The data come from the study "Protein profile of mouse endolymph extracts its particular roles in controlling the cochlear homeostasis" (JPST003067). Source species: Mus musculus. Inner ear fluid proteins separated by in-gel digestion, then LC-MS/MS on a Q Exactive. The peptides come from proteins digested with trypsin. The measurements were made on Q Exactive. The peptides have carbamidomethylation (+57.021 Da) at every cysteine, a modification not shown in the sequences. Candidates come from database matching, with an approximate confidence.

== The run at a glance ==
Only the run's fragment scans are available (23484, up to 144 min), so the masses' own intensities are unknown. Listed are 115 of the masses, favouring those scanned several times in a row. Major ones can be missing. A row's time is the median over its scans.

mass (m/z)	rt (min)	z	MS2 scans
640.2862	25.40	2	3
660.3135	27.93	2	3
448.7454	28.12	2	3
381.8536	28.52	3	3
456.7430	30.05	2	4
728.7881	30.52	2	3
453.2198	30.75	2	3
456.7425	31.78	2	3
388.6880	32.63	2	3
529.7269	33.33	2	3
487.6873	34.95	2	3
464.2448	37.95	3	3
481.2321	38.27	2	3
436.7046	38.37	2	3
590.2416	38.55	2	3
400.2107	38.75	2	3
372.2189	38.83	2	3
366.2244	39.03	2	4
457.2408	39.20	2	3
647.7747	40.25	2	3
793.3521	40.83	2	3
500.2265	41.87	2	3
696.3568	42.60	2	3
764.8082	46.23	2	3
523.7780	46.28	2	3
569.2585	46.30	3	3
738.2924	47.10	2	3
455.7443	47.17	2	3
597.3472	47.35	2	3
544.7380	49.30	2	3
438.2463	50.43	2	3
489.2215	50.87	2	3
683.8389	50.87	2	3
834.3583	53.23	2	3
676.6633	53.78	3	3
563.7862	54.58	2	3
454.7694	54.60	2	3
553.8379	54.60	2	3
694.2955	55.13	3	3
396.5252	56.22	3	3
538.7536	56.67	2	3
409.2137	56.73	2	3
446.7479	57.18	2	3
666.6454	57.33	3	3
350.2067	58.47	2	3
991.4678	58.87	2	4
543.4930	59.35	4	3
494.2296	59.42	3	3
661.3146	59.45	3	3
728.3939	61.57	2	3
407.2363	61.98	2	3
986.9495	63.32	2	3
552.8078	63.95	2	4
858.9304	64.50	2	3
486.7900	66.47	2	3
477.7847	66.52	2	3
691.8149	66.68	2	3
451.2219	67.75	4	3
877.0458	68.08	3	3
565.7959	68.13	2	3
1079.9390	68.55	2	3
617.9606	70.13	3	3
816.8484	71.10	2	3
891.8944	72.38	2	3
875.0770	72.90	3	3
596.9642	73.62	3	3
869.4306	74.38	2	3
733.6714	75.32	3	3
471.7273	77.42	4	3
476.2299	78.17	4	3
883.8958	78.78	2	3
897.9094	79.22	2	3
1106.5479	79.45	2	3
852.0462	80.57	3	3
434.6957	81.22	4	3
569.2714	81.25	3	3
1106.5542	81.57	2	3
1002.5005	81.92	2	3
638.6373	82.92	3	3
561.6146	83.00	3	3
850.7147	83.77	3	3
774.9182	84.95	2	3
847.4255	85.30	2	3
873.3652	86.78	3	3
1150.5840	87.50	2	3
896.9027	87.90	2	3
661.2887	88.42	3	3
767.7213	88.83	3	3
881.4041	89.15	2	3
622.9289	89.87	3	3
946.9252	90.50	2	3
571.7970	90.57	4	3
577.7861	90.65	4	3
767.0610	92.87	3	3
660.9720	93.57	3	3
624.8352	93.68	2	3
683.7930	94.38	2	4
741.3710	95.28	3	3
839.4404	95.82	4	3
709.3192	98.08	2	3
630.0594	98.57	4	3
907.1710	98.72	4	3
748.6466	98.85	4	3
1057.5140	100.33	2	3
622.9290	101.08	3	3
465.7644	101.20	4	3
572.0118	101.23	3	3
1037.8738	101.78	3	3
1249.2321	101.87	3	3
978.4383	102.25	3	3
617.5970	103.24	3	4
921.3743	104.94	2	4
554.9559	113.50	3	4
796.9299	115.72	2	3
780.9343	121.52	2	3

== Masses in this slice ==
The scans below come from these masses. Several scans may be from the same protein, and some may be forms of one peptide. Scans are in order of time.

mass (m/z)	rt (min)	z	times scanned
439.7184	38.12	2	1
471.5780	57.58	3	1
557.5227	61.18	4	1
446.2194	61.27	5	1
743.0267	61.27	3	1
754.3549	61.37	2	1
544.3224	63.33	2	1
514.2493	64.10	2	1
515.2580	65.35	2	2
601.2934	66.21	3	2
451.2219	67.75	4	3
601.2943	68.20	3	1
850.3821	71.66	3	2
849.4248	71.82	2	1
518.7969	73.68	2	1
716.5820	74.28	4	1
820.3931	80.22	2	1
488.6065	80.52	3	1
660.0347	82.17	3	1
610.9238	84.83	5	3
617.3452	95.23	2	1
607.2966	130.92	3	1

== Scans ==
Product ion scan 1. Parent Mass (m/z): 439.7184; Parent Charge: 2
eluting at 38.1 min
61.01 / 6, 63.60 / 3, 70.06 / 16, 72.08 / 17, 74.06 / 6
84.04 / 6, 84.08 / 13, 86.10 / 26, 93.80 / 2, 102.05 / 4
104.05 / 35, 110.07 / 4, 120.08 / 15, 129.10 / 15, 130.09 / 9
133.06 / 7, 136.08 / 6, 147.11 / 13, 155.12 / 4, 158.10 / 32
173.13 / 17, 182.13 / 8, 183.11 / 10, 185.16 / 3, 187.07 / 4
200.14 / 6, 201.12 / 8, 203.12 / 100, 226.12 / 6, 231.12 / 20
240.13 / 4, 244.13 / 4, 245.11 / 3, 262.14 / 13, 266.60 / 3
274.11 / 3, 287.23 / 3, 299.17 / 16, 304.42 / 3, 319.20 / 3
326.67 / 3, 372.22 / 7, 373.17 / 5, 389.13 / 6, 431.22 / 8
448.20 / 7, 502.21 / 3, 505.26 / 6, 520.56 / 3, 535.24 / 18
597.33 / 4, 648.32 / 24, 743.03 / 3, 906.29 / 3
Annotated peaks: y1 +K (147.11), y2 +D (262.14), y4 +GE (448.20), y5 +S (535.24), y6 +L (648.32), b2 +MV (231.12), y1-H2O (129.10), y1-NH3 (130.09), y2-H2O (244.13), y2-NH3 (245.11), y3-H2O (373.17), a2 (203.12), LS-CO internal (173.13), LS-H2O internal (183.11), GE internal (187.07), LS internal (201.12), SGE internal (274.11), SGED internal (389.13), Imm-V (72.08), Imm-E-H2O (84.04), Imm-K-NH3 (84.08), Imm-L/I (86.10), Imm-E (102.05), Imm-M (104.05)
Best hit: MVLSGEDK, 0.99
Protein: Hemoglobin subunit alpha (Hba, P01942) (or a close relative)

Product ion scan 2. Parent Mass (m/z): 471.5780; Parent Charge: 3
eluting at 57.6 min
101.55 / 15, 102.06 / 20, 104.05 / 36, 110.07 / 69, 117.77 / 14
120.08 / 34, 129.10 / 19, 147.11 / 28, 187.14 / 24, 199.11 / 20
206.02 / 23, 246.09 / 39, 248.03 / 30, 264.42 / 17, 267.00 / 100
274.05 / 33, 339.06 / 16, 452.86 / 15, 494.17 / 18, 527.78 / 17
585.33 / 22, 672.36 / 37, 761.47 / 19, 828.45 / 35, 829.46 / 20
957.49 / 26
Annotated peaks: y1 +K (147.11), y5 (585.33), y6 +S (672.36), y8 +GV (828.45), y9 +E (957.49), y10^2+ +P (527.78), b2 +MN (246.09), y1-H2O (129.10), Imm-E (102.06), Imm-M (104.05), Imm-H (110.07)
Best hit: MNIPEGVSSHTLK, 0.99
Protein: BPI fold containing family B, member 9B (Bpifb9b, A2AJD1)

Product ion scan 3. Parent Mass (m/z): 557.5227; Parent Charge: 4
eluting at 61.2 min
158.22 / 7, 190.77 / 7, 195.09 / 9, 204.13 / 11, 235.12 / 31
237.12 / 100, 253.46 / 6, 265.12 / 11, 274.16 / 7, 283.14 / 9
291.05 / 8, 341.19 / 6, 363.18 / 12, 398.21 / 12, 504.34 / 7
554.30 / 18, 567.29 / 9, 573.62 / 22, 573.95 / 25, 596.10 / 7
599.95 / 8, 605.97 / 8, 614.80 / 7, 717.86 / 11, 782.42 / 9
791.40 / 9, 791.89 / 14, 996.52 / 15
Annotated peaks: y2 +GK (204.13), y3 +H (341.19), y4 +G (398.21), y5 +K(+27.99) (554.30), y10 (996.52), y11^2+ +H (567.29), y14^2+ +DVS (717.86), y15^2+ +F (791.40), y16^3+ +H (573.62), y17^3+ +P (605.97), b2 +TY (265.12), a2 (237.12), HG internal (195.09), PH internal (235.12), y16^3+ isotope (573.95)
Best hit: TYFPHFDVSHGSAQVK(+27.99)GHGK, 0.90
Protein: Hemoglobin subunit alpha (Hba, P01942) (or a close relative)

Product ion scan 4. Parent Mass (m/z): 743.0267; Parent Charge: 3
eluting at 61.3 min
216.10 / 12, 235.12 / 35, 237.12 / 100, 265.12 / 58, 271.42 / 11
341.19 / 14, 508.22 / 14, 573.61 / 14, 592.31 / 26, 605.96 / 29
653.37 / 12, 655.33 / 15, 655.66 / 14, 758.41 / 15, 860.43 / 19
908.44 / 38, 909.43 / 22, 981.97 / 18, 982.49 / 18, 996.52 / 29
Annotated peaks: y3 +HGK (341.19), y6 +VK(+27.99)G (653.37), y10 (996.52), y17^2+ (908.44), y17^3+ (605.96), y18^2+ +F (981.97), b2 +TY (265.12), a2 (237.12), GSA internal (216.10), PH internal (235.12)
Best hit: TYFPHFDVSHGSAQVK(+27.99)GHGK, 0.35
Protein: Hemoglobin subunit alpha (Hba, P01942) (or a close relative), if the peptide is right

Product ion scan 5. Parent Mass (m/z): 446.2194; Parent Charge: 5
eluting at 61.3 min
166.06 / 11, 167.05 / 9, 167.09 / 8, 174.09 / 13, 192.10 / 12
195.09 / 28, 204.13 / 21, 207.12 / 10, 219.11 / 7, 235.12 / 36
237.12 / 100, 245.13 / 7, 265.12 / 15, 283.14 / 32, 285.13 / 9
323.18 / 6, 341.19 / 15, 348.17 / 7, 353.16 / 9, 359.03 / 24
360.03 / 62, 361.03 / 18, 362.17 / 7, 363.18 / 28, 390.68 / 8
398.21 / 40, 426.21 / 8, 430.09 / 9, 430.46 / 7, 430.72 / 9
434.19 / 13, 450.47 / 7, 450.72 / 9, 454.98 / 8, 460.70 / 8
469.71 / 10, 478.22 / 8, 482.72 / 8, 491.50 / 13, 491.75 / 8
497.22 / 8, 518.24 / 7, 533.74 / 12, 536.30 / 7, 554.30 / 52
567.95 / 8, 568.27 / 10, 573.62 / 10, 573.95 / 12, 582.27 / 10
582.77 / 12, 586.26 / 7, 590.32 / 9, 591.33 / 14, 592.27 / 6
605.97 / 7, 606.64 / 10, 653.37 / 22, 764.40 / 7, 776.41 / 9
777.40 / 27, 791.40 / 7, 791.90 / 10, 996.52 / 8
Same neutral mass as scan 3, in a different charge state and at about the same time. The peaks in common include that scan's y2, y3, y4, y5, y10, y15^2+, y16^3+ and y17^3+.
Annotated peaks: y2 +GK (204.13), y3 +H (341.19), y4 +G (398.21), y5 +K(+27.99) (554.30), y6 +V (653.37), y10 (996.52), y15^2+ (791.40), y16^3+ +H (573.62), y17^3+ +P (605.97), b2 +TY (265.12), y3-H2O (323.18), y7-NH3 (764.40), a2 (237.12), HGSA internal (353.16), y16^3+ isotope (573.95), y15^2+ isotope (791.90)
Best hit: TYFPHFDVSHGSAQVK(+27.99)GHGK, 0.90
Protein: Hemoglobin subunit alpha (Hba, P01942) (or a close relative)

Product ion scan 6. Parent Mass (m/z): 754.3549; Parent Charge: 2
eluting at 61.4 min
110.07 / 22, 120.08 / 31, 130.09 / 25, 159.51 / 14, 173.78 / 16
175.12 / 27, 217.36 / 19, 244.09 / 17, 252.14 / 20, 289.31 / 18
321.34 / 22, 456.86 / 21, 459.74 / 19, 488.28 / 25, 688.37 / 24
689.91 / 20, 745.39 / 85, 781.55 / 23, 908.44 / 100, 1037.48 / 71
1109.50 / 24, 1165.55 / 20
Annotated peaks: y1 +R (175.12), y4 +ALE (488.28), y6 +AE (688.37), y7 +G (745.39), y8 +Y (908.44), y9 +E (1037.48), y11 +GA (1165.55), DGA internal (244.09)
Best hit: IGGDGAEYGAEALER, 0.99
Protein: a variant or close relative of Hemoglobin subunit alpha (Hba, P01942)

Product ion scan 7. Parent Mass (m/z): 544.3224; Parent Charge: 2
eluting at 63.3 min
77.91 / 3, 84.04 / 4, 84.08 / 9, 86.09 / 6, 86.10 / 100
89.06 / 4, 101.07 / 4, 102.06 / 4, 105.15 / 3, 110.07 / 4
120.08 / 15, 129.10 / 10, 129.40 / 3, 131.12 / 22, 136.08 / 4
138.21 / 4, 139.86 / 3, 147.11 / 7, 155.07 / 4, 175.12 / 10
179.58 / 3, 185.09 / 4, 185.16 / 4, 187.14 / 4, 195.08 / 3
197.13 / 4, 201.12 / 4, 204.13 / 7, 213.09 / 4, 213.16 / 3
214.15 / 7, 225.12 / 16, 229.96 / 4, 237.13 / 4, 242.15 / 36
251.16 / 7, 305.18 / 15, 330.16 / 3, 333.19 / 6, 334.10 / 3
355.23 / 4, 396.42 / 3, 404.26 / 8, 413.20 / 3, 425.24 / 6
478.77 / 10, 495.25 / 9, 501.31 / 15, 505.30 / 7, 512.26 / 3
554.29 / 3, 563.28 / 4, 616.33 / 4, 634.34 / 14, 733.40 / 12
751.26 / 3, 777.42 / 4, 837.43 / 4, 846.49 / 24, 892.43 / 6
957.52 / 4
Annotated peaks: y1 +K (147.11), y2 +G (204.13), y3 +T (305.18), y4 +V (404.26), y5 +T (505.30), y6 +E (634.34), y7 +V (733.40), y8 +L (846.49), b2 +IQ (242.15), b3 +L (355.23), y1-H2O (129.10), y6-H2O (616.33), y9-NH3 (957.52), y9-H2O^2+ (478.77), b2-NH3 (225.12), a2 (214.15), LV-CO internal (185.16), TV internal (201.12), LV internal (213.16), Imm-E-H2O (84.04), Imm-K-NH3 (84.08), Imm-L/I (86.10), Imm-Q (101.07), Imm-E (102.06)
Best hit: IQLVETVTGK, 0.99
Protein: BPI fold containing family B, member 9B (Bpifb9b, A2AJD1)

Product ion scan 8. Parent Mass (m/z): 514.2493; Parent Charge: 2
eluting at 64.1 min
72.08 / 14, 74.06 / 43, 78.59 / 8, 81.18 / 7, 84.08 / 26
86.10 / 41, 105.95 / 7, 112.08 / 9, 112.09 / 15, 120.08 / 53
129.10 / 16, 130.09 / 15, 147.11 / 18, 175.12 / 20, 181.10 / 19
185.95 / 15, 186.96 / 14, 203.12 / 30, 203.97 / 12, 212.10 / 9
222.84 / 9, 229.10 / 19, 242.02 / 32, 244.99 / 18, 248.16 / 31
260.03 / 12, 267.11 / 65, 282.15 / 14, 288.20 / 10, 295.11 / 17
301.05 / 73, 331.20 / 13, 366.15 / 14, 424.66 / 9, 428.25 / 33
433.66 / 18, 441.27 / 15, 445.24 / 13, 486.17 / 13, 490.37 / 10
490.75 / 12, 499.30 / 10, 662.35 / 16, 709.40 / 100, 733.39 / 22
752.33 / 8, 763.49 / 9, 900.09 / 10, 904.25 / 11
Annotated peaks: y1 +K (147.11), y2 +T (248.16), y3 +T(-18.01) (331.20), y4 +P (428.25), y6 +SF (662.35), y7 +A (733.39), b2 +M(+15.99)F (295.11), b3 +A (366.15), y1-H2O (129.10), y1-NH3 (130.09), a2 (267.11), PT(-18.01)T internal (282.15), Imm-T (74.06), Imm-K-NH3 (84.08), Imm-F (120.08)
Best hit: M(+15.99)FASFPT(-18.01)TK, 0.80
Protein: Hemoglobin subunit alpha (Hba, P01942) (or a close relative), if the peptide is right

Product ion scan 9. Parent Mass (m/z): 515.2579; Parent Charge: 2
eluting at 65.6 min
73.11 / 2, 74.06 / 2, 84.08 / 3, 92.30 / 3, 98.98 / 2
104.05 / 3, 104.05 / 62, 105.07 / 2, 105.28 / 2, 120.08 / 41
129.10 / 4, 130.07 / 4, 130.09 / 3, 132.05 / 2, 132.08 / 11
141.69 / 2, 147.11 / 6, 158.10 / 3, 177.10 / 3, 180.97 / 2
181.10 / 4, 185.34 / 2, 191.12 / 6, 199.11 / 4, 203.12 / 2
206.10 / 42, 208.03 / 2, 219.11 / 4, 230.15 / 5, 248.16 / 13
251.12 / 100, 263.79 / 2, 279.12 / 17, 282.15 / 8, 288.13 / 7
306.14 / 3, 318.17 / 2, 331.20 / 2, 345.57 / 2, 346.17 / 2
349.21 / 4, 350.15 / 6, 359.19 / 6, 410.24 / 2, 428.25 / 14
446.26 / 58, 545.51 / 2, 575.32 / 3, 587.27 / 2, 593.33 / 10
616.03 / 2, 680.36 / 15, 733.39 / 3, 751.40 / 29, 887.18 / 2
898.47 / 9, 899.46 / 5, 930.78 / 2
Annotated peaks: y1 +K (147.11), y2 +T (248.16), y3 +T (349.21), y4 +P (446.26), y5 +F (593.33), y6 +S (680.36), y7 +A (751.40), y8 +F (898.47), b2 +MF (279.12), b3 +A (350.15), y1-H2O (129.10), y1-NH3 (130.09), y2-H2O (230.15), y3-H2O (331.20), y4-H2O (428.25), y5-H2O (575.32), y7-H2O (733.39), a2 (251.12), PT-H2O internal (181.10), FA-CO internal (191.12), PT internal (199.11), FA internal (219.11), FAS-H2O internal (288.13), FAS internal (306.14), FPT internal (346.17), Imm-T (74.06), Imm-K-NH3 (84.08), Imm-M (104.05), Imm-F (120.08)
Best hit: MFASFPTTK, 0.99
Protein: Hemoglobin subunit alpha (Hba, P01942) (or a close relative)

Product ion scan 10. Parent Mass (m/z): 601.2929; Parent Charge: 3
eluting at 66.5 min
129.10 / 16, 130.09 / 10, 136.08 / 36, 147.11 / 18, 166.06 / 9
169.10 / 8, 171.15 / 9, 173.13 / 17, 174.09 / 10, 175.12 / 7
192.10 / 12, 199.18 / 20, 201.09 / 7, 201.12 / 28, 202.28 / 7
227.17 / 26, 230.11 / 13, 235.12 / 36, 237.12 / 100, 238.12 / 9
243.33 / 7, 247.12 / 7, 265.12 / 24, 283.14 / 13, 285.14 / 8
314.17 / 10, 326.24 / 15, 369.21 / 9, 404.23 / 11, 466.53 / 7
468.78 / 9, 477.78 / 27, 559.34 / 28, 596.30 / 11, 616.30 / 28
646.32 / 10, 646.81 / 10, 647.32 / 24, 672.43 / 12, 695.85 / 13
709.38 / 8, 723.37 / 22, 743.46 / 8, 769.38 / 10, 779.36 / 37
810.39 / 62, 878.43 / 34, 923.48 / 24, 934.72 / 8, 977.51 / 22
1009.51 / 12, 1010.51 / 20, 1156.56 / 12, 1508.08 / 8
Annotated peaks: y1 +K (147.11), y10 (1009.51), y11 +F (1156.56), y12^2+ +H (647.32), y13^2+ +P (695.85), y14^2+ +F (769.38), b2 +TY (265.12), y1-H2O (129.10), y1-NH3 (130.09), a2 (237.12), Imm-Y (136.08)
Best hit: TYFPHFDVS(-18.01)HGSAQVK, 0.15; alternatively TYFPHFDVSHGS(-18.01)AQVK, 0.15
Protein: Hemoglobin subunit alpha (Hba, P01942) (or a close relative), if the peptide is right

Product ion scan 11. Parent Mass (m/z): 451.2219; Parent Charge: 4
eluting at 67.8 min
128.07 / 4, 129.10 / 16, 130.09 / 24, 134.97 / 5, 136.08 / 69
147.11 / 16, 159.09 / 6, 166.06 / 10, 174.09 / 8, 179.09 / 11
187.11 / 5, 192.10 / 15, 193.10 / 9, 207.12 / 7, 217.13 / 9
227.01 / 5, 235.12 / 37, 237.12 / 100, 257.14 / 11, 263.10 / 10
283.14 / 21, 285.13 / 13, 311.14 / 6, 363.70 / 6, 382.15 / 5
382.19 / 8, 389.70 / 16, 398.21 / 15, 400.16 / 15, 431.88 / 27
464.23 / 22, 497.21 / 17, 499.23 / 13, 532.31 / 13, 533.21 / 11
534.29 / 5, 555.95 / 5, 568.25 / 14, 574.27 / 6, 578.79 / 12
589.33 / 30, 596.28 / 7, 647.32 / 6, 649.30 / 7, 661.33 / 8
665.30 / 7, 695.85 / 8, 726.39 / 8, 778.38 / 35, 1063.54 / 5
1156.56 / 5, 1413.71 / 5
Relative to scan 5, this peptide measures about 425.20 Da lighter. Moved by the same mass, divided by the ion's charge: scan 5's y15^2+ to 578.79 (y11^2+ here), y16^3+ to 431.88 (y12^3+ here), y17^3+ to 464.23 (y13^3+ here).
Annotated peaks: y1 +K (147.11), y5 (532.31), y6 +G (589.33), y7 +H (726.39), y7^2+ (363.70), y8^2+ +S(-18.01) (398.21), y11 +FDV (1156.56), y11^2+ (578.79), y12^2+ +H (647.32), y12^3+ (431.88), y13^2+ +P (695.85), y13^3+ (464.23), y1-H2O (129.10), y1-NH3 (130.09), y8-NH3 (778.38), y8-NH3^2+ (389.70), a2 (237.12), PH-CO internal (207.12), PH internal (235.12), HF-CO internal (257.14), FD internal (263.10), YF-CO internal (283.14), HF internal (285.13), YF internal (311.14), FPH internal (382.19), HFD internal (400.16), PHFD internal (497.21), HFDV internal (499.23), PHFDV internal (596.28), PHFDVS(-18.01) internal (665.30), Imm-Y (136.08)
Best hit: TYFPHFDVS(-18.01)HGSAQVK, 0.90
Protein: Hemoglobin subunit alpha (Hba, P01942) (or a close relative)

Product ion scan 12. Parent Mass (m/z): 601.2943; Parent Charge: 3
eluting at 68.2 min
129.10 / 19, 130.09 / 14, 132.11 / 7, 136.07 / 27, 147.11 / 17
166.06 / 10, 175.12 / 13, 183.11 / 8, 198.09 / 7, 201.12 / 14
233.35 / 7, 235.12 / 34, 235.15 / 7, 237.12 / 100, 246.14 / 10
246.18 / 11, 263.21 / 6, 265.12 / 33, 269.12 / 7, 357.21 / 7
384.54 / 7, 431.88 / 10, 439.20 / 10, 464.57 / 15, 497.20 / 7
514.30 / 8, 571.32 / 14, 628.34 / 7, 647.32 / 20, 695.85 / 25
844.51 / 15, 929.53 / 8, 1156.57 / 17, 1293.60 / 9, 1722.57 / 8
Same neutral mass as scan 11, in a different charge state and at about the same time. A modification may sit on another residue here, which would move the fragments between the two sites. The peaks in common include scan 11's y1, y11, y12^2+ and y13^2+.
Annotated peaks: y1 +K (147.11), y2 +V (246.18), y5 +S(-18.01)AQ (514.30), y6 +G (571.32), y11 (1156.57), y12^2+ +H (647.32), y13^2+ +P (695.85), b2 +TY (265.12), y1-H2O (129.10), y1-NH3 (130.09), y3-NH3 (357.21), a2 (237.12), GS(-18.01)A internal (198.09), PH internal (235.12), S(-18.01)AQ internal (269.12), DVSH internal (439.20), Imm-Y (136.07)
Best hit: TYFPHFDVSHGS(-18.01)AQVK, 0.85
Protein: Hemoglobin subunit alpha (Hba, P01942) (or a close relative)

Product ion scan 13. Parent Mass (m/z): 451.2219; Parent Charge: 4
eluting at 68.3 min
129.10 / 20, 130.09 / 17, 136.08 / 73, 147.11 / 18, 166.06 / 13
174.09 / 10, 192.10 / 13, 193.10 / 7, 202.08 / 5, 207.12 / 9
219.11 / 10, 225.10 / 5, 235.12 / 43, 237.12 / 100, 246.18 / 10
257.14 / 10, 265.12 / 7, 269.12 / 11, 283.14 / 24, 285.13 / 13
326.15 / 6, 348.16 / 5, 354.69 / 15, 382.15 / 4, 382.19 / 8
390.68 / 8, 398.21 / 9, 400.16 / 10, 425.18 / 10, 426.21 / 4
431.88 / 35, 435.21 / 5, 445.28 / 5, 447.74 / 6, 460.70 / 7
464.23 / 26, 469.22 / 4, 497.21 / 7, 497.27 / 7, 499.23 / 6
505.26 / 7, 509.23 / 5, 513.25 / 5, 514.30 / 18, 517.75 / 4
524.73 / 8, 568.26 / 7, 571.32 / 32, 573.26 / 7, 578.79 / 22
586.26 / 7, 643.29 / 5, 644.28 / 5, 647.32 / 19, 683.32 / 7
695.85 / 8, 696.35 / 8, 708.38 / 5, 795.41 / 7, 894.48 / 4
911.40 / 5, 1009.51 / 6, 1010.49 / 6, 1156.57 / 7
Same precursor as scan 11. A modification may sit on another residue here, which would move the fragments between the two sites. Recurring here: scan 11's y1, y8^2+, y11, y11^2+, y12^2+, y12^3+, y13^2+ and y13^3+.
Annotated peaks: y1 +K (147.11), y2 +V (246.18), y4 +AQ (445.28), y5 +S(-18.01) (514.30), y6 +G (571.32), y7 +H (708.38), y7^2+ (354.69), y8 +S (795.41), y8^2+ (398.21), y9 +V (894.48), y9^2+ (447.74), y10 +D (1009.51), y10^2+ (505.26), y11 +F (1156.57), y11^2+ (578.79), y12^2+ +H (647.32), y12^3+ (431.88), y13^2+ +P (695.85), y13^3+ (464.23), y14^3+ +F (513.25), b2 +TY (265.12), y1-H2O (129.10), y1-NH3 (130.09), y5-NH3 (497.27), a2 (237.12), PH-CO internal (207.12), SH internal (225.10), PH internal (235.12), HF-CO internal (257.14), S(-18.01)AQ internal (269.12), HF internal (285.13), GS(-18.01)AQ internal (326.15), FPH internal (382.19), HFD internal (400.16), PHFD internal (497.21), HFDV internal (499.23), PHFDVS internal (683.32), Imm-Y (136.08), y13^2+ isotope (696.35)
Best hit: TYFPHFDVSHGS(-18.01)AQVK, 0.90
Protein: Hemoglobin subunit alpha (Hba, P01942) (or a close relative)

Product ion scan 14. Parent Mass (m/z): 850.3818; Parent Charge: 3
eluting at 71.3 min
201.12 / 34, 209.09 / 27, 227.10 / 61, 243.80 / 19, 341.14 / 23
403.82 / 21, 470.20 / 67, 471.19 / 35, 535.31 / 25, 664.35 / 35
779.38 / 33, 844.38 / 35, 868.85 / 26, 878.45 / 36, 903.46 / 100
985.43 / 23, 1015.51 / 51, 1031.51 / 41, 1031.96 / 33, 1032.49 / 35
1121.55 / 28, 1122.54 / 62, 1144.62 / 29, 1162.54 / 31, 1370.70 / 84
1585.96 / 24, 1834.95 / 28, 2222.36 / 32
Annotated peaks: y5 (535.31), y6 +E (664.35), y7 +D (779.38), y8 +V (878.45), y9 +H (1015.51), b2-NH3 (209.09), b4-H2O (470.20), b4-NH3 (471.19), prec-H2O^3+ (844.38), PEN internal (341.14)
Best hit: QPFDPENTEEAEFHVDESTTVK, 0.60
Protein: Alpha-1-antitrypsin 1-4 (Serpina1d, Q00897), if the peptide is right

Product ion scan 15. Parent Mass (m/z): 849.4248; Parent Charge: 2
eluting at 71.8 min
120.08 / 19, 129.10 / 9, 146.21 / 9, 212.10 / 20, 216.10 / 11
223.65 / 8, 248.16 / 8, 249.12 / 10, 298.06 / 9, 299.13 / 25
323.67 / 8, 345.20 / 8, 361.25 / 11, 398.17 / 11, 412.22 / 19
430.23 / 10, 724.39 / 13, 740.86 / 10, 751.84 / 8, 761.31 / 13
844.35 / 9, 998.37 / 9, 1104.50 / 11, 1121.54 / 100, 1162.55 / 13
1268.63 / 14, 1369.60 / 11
Annotated peaks: y2 +TK (248.16), y3 +L (361.25), b10 (1121.54), y1-H2O (129.10), b10-NH3 (1104.50), Imm-F (120.08)
Best hit: KGFAELQTDMTDLTK, 0.60
Protein: Plexin-D1 (Plxnd1, Q3UH93), if the peptide is right

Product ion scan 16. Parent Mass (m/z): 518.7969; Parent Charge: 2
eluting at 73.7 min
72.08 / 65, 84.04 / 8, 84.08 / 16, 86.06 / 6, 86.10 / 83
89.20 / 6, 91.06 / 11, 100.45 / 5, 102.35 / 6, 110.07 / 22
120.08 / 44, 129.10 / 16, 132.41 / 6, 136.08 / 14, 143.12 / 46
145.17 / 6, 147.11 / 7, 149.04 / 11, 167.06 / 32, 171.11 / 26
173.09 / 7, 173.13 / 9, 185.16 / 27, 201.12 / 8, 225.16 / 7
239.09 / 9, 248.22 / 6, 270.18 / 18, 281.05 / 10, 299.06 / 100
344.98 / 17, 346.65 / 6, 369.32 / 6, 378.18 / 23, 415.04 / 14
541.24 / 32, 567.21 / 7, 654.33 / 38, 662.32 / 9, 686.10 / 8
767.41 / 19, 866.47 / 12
Annotated peaks: y1 +K (147.11), y3 +CA (378.18), y4 +Y (541.24), y5 +L (654.33), y6 +I (767.41), y7 +V (866.47), b2 +GL (171.11), b3 +V (270.18), y1-H2O (129.10), y2-NH3 (201.12), a2 (143.12), Imm-V (72.08), Imm-K-NH3 (84.08), Imm-L/I (86.10), Imm-Y (136.08)
Best hit: GLVILYCAK, 0.99
Protein: BPI fold containing family B, member 9B (Bpifb9b, A2AJD1)

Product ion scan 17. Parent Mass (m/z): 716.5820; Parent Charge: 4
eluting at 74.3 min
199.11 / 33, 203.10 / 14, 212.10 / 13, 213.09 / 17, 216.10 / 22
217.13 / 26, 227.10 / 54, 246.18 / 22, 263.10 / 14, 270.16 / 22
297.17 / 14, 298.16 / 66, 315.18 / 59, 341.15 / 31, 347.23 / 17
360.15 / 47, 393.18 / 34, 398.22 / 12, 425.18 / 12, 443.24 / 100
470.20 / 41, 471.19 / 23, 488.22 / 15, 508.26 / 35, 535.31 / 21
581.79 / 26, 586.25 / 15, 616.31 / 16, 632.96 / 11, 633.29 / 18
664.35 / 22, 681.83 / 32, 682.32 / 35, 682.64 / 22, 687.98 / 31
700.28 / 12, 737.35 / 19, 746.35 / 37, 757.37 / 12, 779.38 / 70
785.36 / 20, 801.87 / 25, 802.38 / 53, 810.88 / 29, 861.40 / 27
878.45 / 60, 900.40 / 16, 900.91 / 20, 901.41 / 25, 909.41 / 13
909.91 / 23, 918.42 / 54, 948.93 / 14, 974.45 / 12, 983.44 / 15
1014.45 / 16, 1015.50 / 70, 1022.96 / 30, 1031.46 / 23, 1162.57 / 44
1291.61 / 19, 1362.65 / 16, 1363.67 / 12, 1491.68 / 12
Annotated peaks: y2 +VK (246.18), y3 +T (347.23), y5 +ST (535.31), y6 +E (664.35), y7 +D (779.38), y8 +V (878.45), y9 +H (1015.50), y9^2+ (508.26), y10 +F (1162.57), y10^2+ (581.79), y11 +E (1291.61), y12 +A (1362.65), y12^2+ (681.83), y13 +E (1491.68), y13^2+ (746.35), y14^2+ +E (810.88), y15^2+ +T (861.40), y16^2+ +N (918.42), y18^2+ +PE (1031.46), y18^3+ (687.98), b2 +WK (315.18), b3 +Q (443.24), b6 +PFD (802.38), y13-H2O^2+ (737.35), y14-H2O^2+ (801.87), y16-H2O^2+ (909.41), y16-NH3^2+ (909.91), y18-NH3^2+ (1022.96), b2-H2O (297.17), b2-NH3 (298.16), b6-NH3 (785.36), b6-NH3^2+ (393.18), PE-CO internal (199.11), TT internal (203.10), DP internal (213.09), NT internal (216.10), PE internal (227.10), FD internal (263.10), PEN internal (341.15), PFD internal (360.15), QPFD internal (488.22), PFDPE internal (586.25)
Best hit: WKQPFDPENTEEAEFHVDESTTVK, 0.99
Protein: Alpha-1-antitrypsin 1-4 (Serpina1d, Q00897)

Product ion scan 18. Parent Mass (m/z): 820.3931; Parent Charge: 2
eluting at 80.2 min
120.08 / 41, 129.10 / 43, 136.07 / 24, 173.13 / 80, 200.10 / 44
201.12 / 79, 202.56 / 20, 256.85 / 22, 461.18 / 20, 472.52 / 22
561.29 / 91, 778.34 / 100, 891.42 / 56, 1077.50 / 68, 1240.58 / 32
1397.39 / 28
Annotated peaks: y5 (561.29), y7 +GC (778.34), y8 +L (891.42), y9 +W (1077.50), y10 +Y (1240.58), b2 +SI (201.12), y1-H2O (129.10), a2 (173.13), AQ internal (200.10), Imm-Y (136.07)
Best hit: SIAQYWLGCPTSEK, 0.90
Protein: Vitronectin (Vtn, P29788)

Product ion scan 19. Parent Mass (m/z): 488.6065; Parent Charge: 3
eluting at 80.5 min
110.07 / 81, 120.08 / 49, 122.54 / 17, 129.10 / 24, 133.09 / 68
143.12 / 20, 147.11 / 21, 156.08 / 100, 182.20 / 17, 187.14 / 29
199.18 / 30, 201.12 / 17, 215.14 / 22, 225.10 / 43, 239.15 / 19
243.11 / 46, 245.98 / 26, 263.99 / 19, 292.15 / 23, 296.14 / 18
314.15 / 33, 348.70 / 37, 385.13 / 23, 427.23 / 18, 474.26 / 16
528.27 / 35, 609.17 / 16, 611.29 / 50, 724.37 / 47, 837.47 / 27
Annotated peaks: y1 +H (156.08), y2 +S (243.11), y3 +A (314.15), y4 +L (427.23), y5 +T (528.27), b5 (611.29), b6 +L (724.37), b7 +L (837.47), y2-H2O (225.10), y3-H2O (296.14), a2 (199.18), TL-CO internal (187.14), LS internal (201.12), TL internal (215.14), SHC internal (385.13), Imm-H (110.07)
Best hit: LLSHCLLVTLASH, 0.99
Protein: Hemoglobin subunit alpha (Hba, P01942) (or a close relative)

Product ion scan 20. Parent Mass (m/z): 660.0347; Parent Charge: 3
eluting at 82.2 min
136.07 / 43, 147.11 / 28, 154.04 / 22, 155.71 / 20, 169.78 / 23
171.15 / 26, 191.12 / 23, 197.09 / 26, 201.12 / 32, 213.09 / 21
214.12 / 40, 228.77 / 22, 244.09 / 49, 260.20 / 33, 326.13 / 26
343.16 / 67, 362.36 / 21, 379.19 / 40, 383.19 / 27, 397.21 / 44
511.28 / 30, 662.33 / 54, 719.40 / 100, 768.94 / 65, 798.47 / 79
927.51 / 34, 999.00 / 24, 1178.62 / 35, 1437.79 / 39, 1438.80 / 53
Annotated peaks: y1 +K (147.11), y2 +L (260.20), y7 (798.47), y8 +E (927.51), y13 (1437.79), y13^2+ (719.40), y14^2+ +V (768.94), b2 +VN (214.12), b3 +E (343.16), b2-NH3 (197.09), b3-NH3 (326.13), PD internal (213.09), NE internal (244.09), PDGI internal (383.19), y13 isotope (1438.80)
Best hit: VNEVVPDGIKEPLNDVLK, 0.90
Protein: BPI fold containing family B, member 9B (Bpifb9b, A2AJD1)

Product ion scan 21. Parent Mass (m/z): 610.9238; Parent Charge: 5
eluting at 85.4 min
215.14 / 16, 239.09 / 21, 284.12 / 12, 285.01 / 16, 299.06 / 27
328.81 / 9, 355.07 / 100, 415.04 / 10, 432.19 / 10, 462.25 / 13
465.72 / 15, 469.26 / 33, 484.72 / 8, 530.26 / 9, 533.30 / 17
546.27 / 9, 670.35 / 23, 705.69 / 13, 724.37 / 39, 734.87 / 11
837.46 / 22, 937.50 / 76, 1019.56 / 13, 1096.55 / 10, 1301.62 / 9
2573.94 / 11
Annotated peaks: y4 (462.25), y5 +A (533.30), y6 +H (670.35), y9 +PAV (937.50), y9^2+ (469.26), y14^2+ (734.87), y20^3+ (705.69), b6 (724.37), b7 +L (837.46), b9-H2O (1019.56), TL internal (215.14), PAD internal (284.12)
Best hit: LLSHCLLVTLASHHPADFTPAVHASLDK, 0.90
Protein: Hemoglobin subunit alpha (Hba, P01942) (or a close relative)

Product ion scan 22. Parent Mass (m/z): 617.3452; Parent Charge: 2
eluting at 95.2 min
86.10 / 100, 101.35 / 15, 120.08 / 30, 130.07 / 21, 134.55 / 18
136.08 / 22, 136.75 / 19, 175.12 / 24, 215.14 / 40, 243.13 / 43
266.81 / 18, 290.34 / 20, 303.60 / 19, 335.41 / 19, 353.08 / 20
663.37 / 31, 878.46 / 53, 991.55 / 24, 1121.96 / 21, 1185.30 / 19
Annotated peaks: y1 +R (175.12), y5 (663.37), y7 +SQ (878.46), y8 +I (991.55), b2 +EL (243.13), a2 (215.14), Imm-L/I (86.10), Imm-F (120.08)
Best hit: ELISQFLLN(+0.98)R, 0.70
Protein: Alpha-1-antitrypsin 1-4 (Serpina1d, Q00897), if the peptide is right

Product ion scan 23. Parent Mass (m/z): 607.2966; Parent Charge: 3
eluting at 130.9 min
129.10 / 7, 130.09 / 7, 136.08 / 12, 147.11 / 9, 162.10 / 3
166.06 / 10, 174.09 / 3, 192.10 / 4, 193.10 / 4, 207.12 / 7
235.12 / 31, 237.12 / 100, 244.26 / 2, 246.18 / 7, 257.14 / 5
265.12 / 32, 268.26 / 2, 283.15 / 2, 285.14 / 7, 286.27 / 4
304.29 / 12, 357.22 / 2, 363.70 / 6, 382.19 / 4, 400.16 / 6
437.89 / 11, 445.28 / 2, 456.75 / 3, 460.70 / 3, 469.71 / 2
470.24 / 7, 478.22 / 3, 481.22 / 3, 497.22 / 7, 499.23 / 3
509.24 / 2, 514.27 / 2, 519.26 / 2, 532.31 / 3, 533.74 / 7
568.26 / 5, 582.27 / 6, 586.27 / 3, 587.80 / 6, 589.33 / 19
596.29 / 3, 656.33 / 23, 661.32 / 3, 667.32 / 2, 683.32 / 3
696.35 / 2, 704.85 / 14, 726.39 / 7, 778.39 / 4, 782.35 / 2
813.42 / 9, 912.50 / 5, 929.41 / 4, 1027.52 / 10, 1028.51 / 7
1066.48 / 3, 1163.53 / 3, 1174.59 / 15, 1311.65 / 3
Relative to scan 12, this peptide measures about 18.01 Da heavier. The peaks in common include that scan's b2, y1 and y2. Shifted by that mass, divided by the ion's charge: scan 12's y5 to 532.31, y6 to 589.33, y11 to 1174.59, y12^2+ to 656.33, y13^2+ to 704.85.
Annotated peaks: y1 +K (147.11), y2 +V (246.18), y4 +AQ (445.28), y5 +S (532.31), y6 +G (589.33), y7 +H (726.39), y7^2+ (363.70), y8 +S (813.42), y9 +V (912.50), y9^2+ (456.75), y10 +D (1027.52), y10^2+ (514.27), y11 +F (1174.59), y11^2+ (587.80), y12 +H (1311.65), y12^2+ (656.33), y13^2+ +P (704.85), y13^3+ (470.24), y14^2+ +F (778.39), b2 +TY (265.12), b4 +FP (509.24), y1-H2O (129.10), y1-NH3 (130.09), y3-NH3 (357.22), a2 (237.12), PH-CO internal (207.12), PH internal (235.12), HF-CO internal (257.14), HF internal (285.14), HFD internal (400.16), PHFD internal (497.22), HFDV internal (499.23), PHFDV internal (596.29), PHFDVS internal (683.32), Imm-Y (136.08)
Best hit: TYFPHFDVSHGSAQVK, 0.99
Protein: Hemoglobin subunit alpha (Hba, P01942) (or a close relative)

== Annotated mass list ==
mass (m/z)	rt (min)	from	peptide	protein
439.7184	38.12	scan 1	MVLSGEDK	Hba (or a close relative)
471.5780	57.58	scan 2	MNIPEGVSSHTLK	Bpifb9b
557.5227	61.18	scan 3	TYFPHFDVSHGSAQVK(+27.99)GHGK	Hba (or a close relative)
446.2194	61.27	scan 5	TYFPHFDVSHGSAQVK(+27.99)GHGK	Hba (or a close relative)
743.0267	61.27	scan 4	TYFPHFDVSHGSAQVK(+27.99)GHGK (only a guess)	Hba (or a close relative), if the peptide is right
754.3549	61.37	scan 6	IGGDGAEYGAEALER	a variant or close relative of Hba
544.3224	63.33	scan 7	IQLVETVTGK	Bpifb9b
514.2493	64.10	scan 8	M(+15.99)FASFPT(-18.01)TK (uncertain)	Hba (or a close relative), if the peptide is right
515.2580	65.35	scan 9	MFASFPTTK	Hba (or a close relative)
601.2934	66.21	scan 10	TYFPHFDVS(-18.01)HGSAQVK (only a guess)	Hba (or a close relative), if the peptide is right
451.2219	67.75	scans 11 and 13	TYFPHFDVSHGS(-18.01)AQVK	Hba (or a close relative)
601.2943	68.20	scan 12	TYFPHFDVSHGS(-18.01)AQVK	Hba (or a close relative)
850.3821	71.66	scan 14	QPFDPENTEEAEFHVDESTTVK (uncertain)	Serpina1d, if the peptide is right
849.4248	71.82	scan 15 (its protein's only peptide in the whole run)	KGFAELQTDMTDLTK (uncertain)	Plxnd1, if the peptide is right (rests on one peptide)
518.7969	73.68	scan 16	GLVILYCAK	Bpifb9b
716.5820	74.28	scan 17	WKQPFDPENTEEAEFHVDESTTVK	Serpina1d
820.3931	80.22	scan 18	SIAQYWLGCPTSEK	Vtn
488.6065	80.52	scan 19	LLSHCLLVTLASH	Hba (or a close relative)
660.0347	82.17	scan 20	VNEVVPDGIKEPLNDVLK	Bpifb9b
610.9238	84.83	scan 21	LLSHCLLVTLASHHPADFTPAVHASLDK	Hba (or a close relative)
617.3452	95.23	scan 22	ELISQFLLN(+0.98)R (uncertain)	Serpina1d, if the peptide is right
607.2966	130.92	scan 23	TYFPHFDVSHGSAQVK	Hba (or a close relative)

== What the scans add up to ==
- Scans 1, 3, 5, 6, 9, 11, 12, 13, 19, 21 and 23: 7 peptides of Hemoglobin subunit alpha (Hba, P01942) or of its close relatives. Scans 4, 8 and 10 may belong here too.
- Scans 2, 7, 16 and 20: 4 peptides of BPI fold containing family B, member 9B (Bpifb9b, A2AJD1). These scans cover residues 231-248, 338-347, 408-416 and 563-575 of its 591 residues.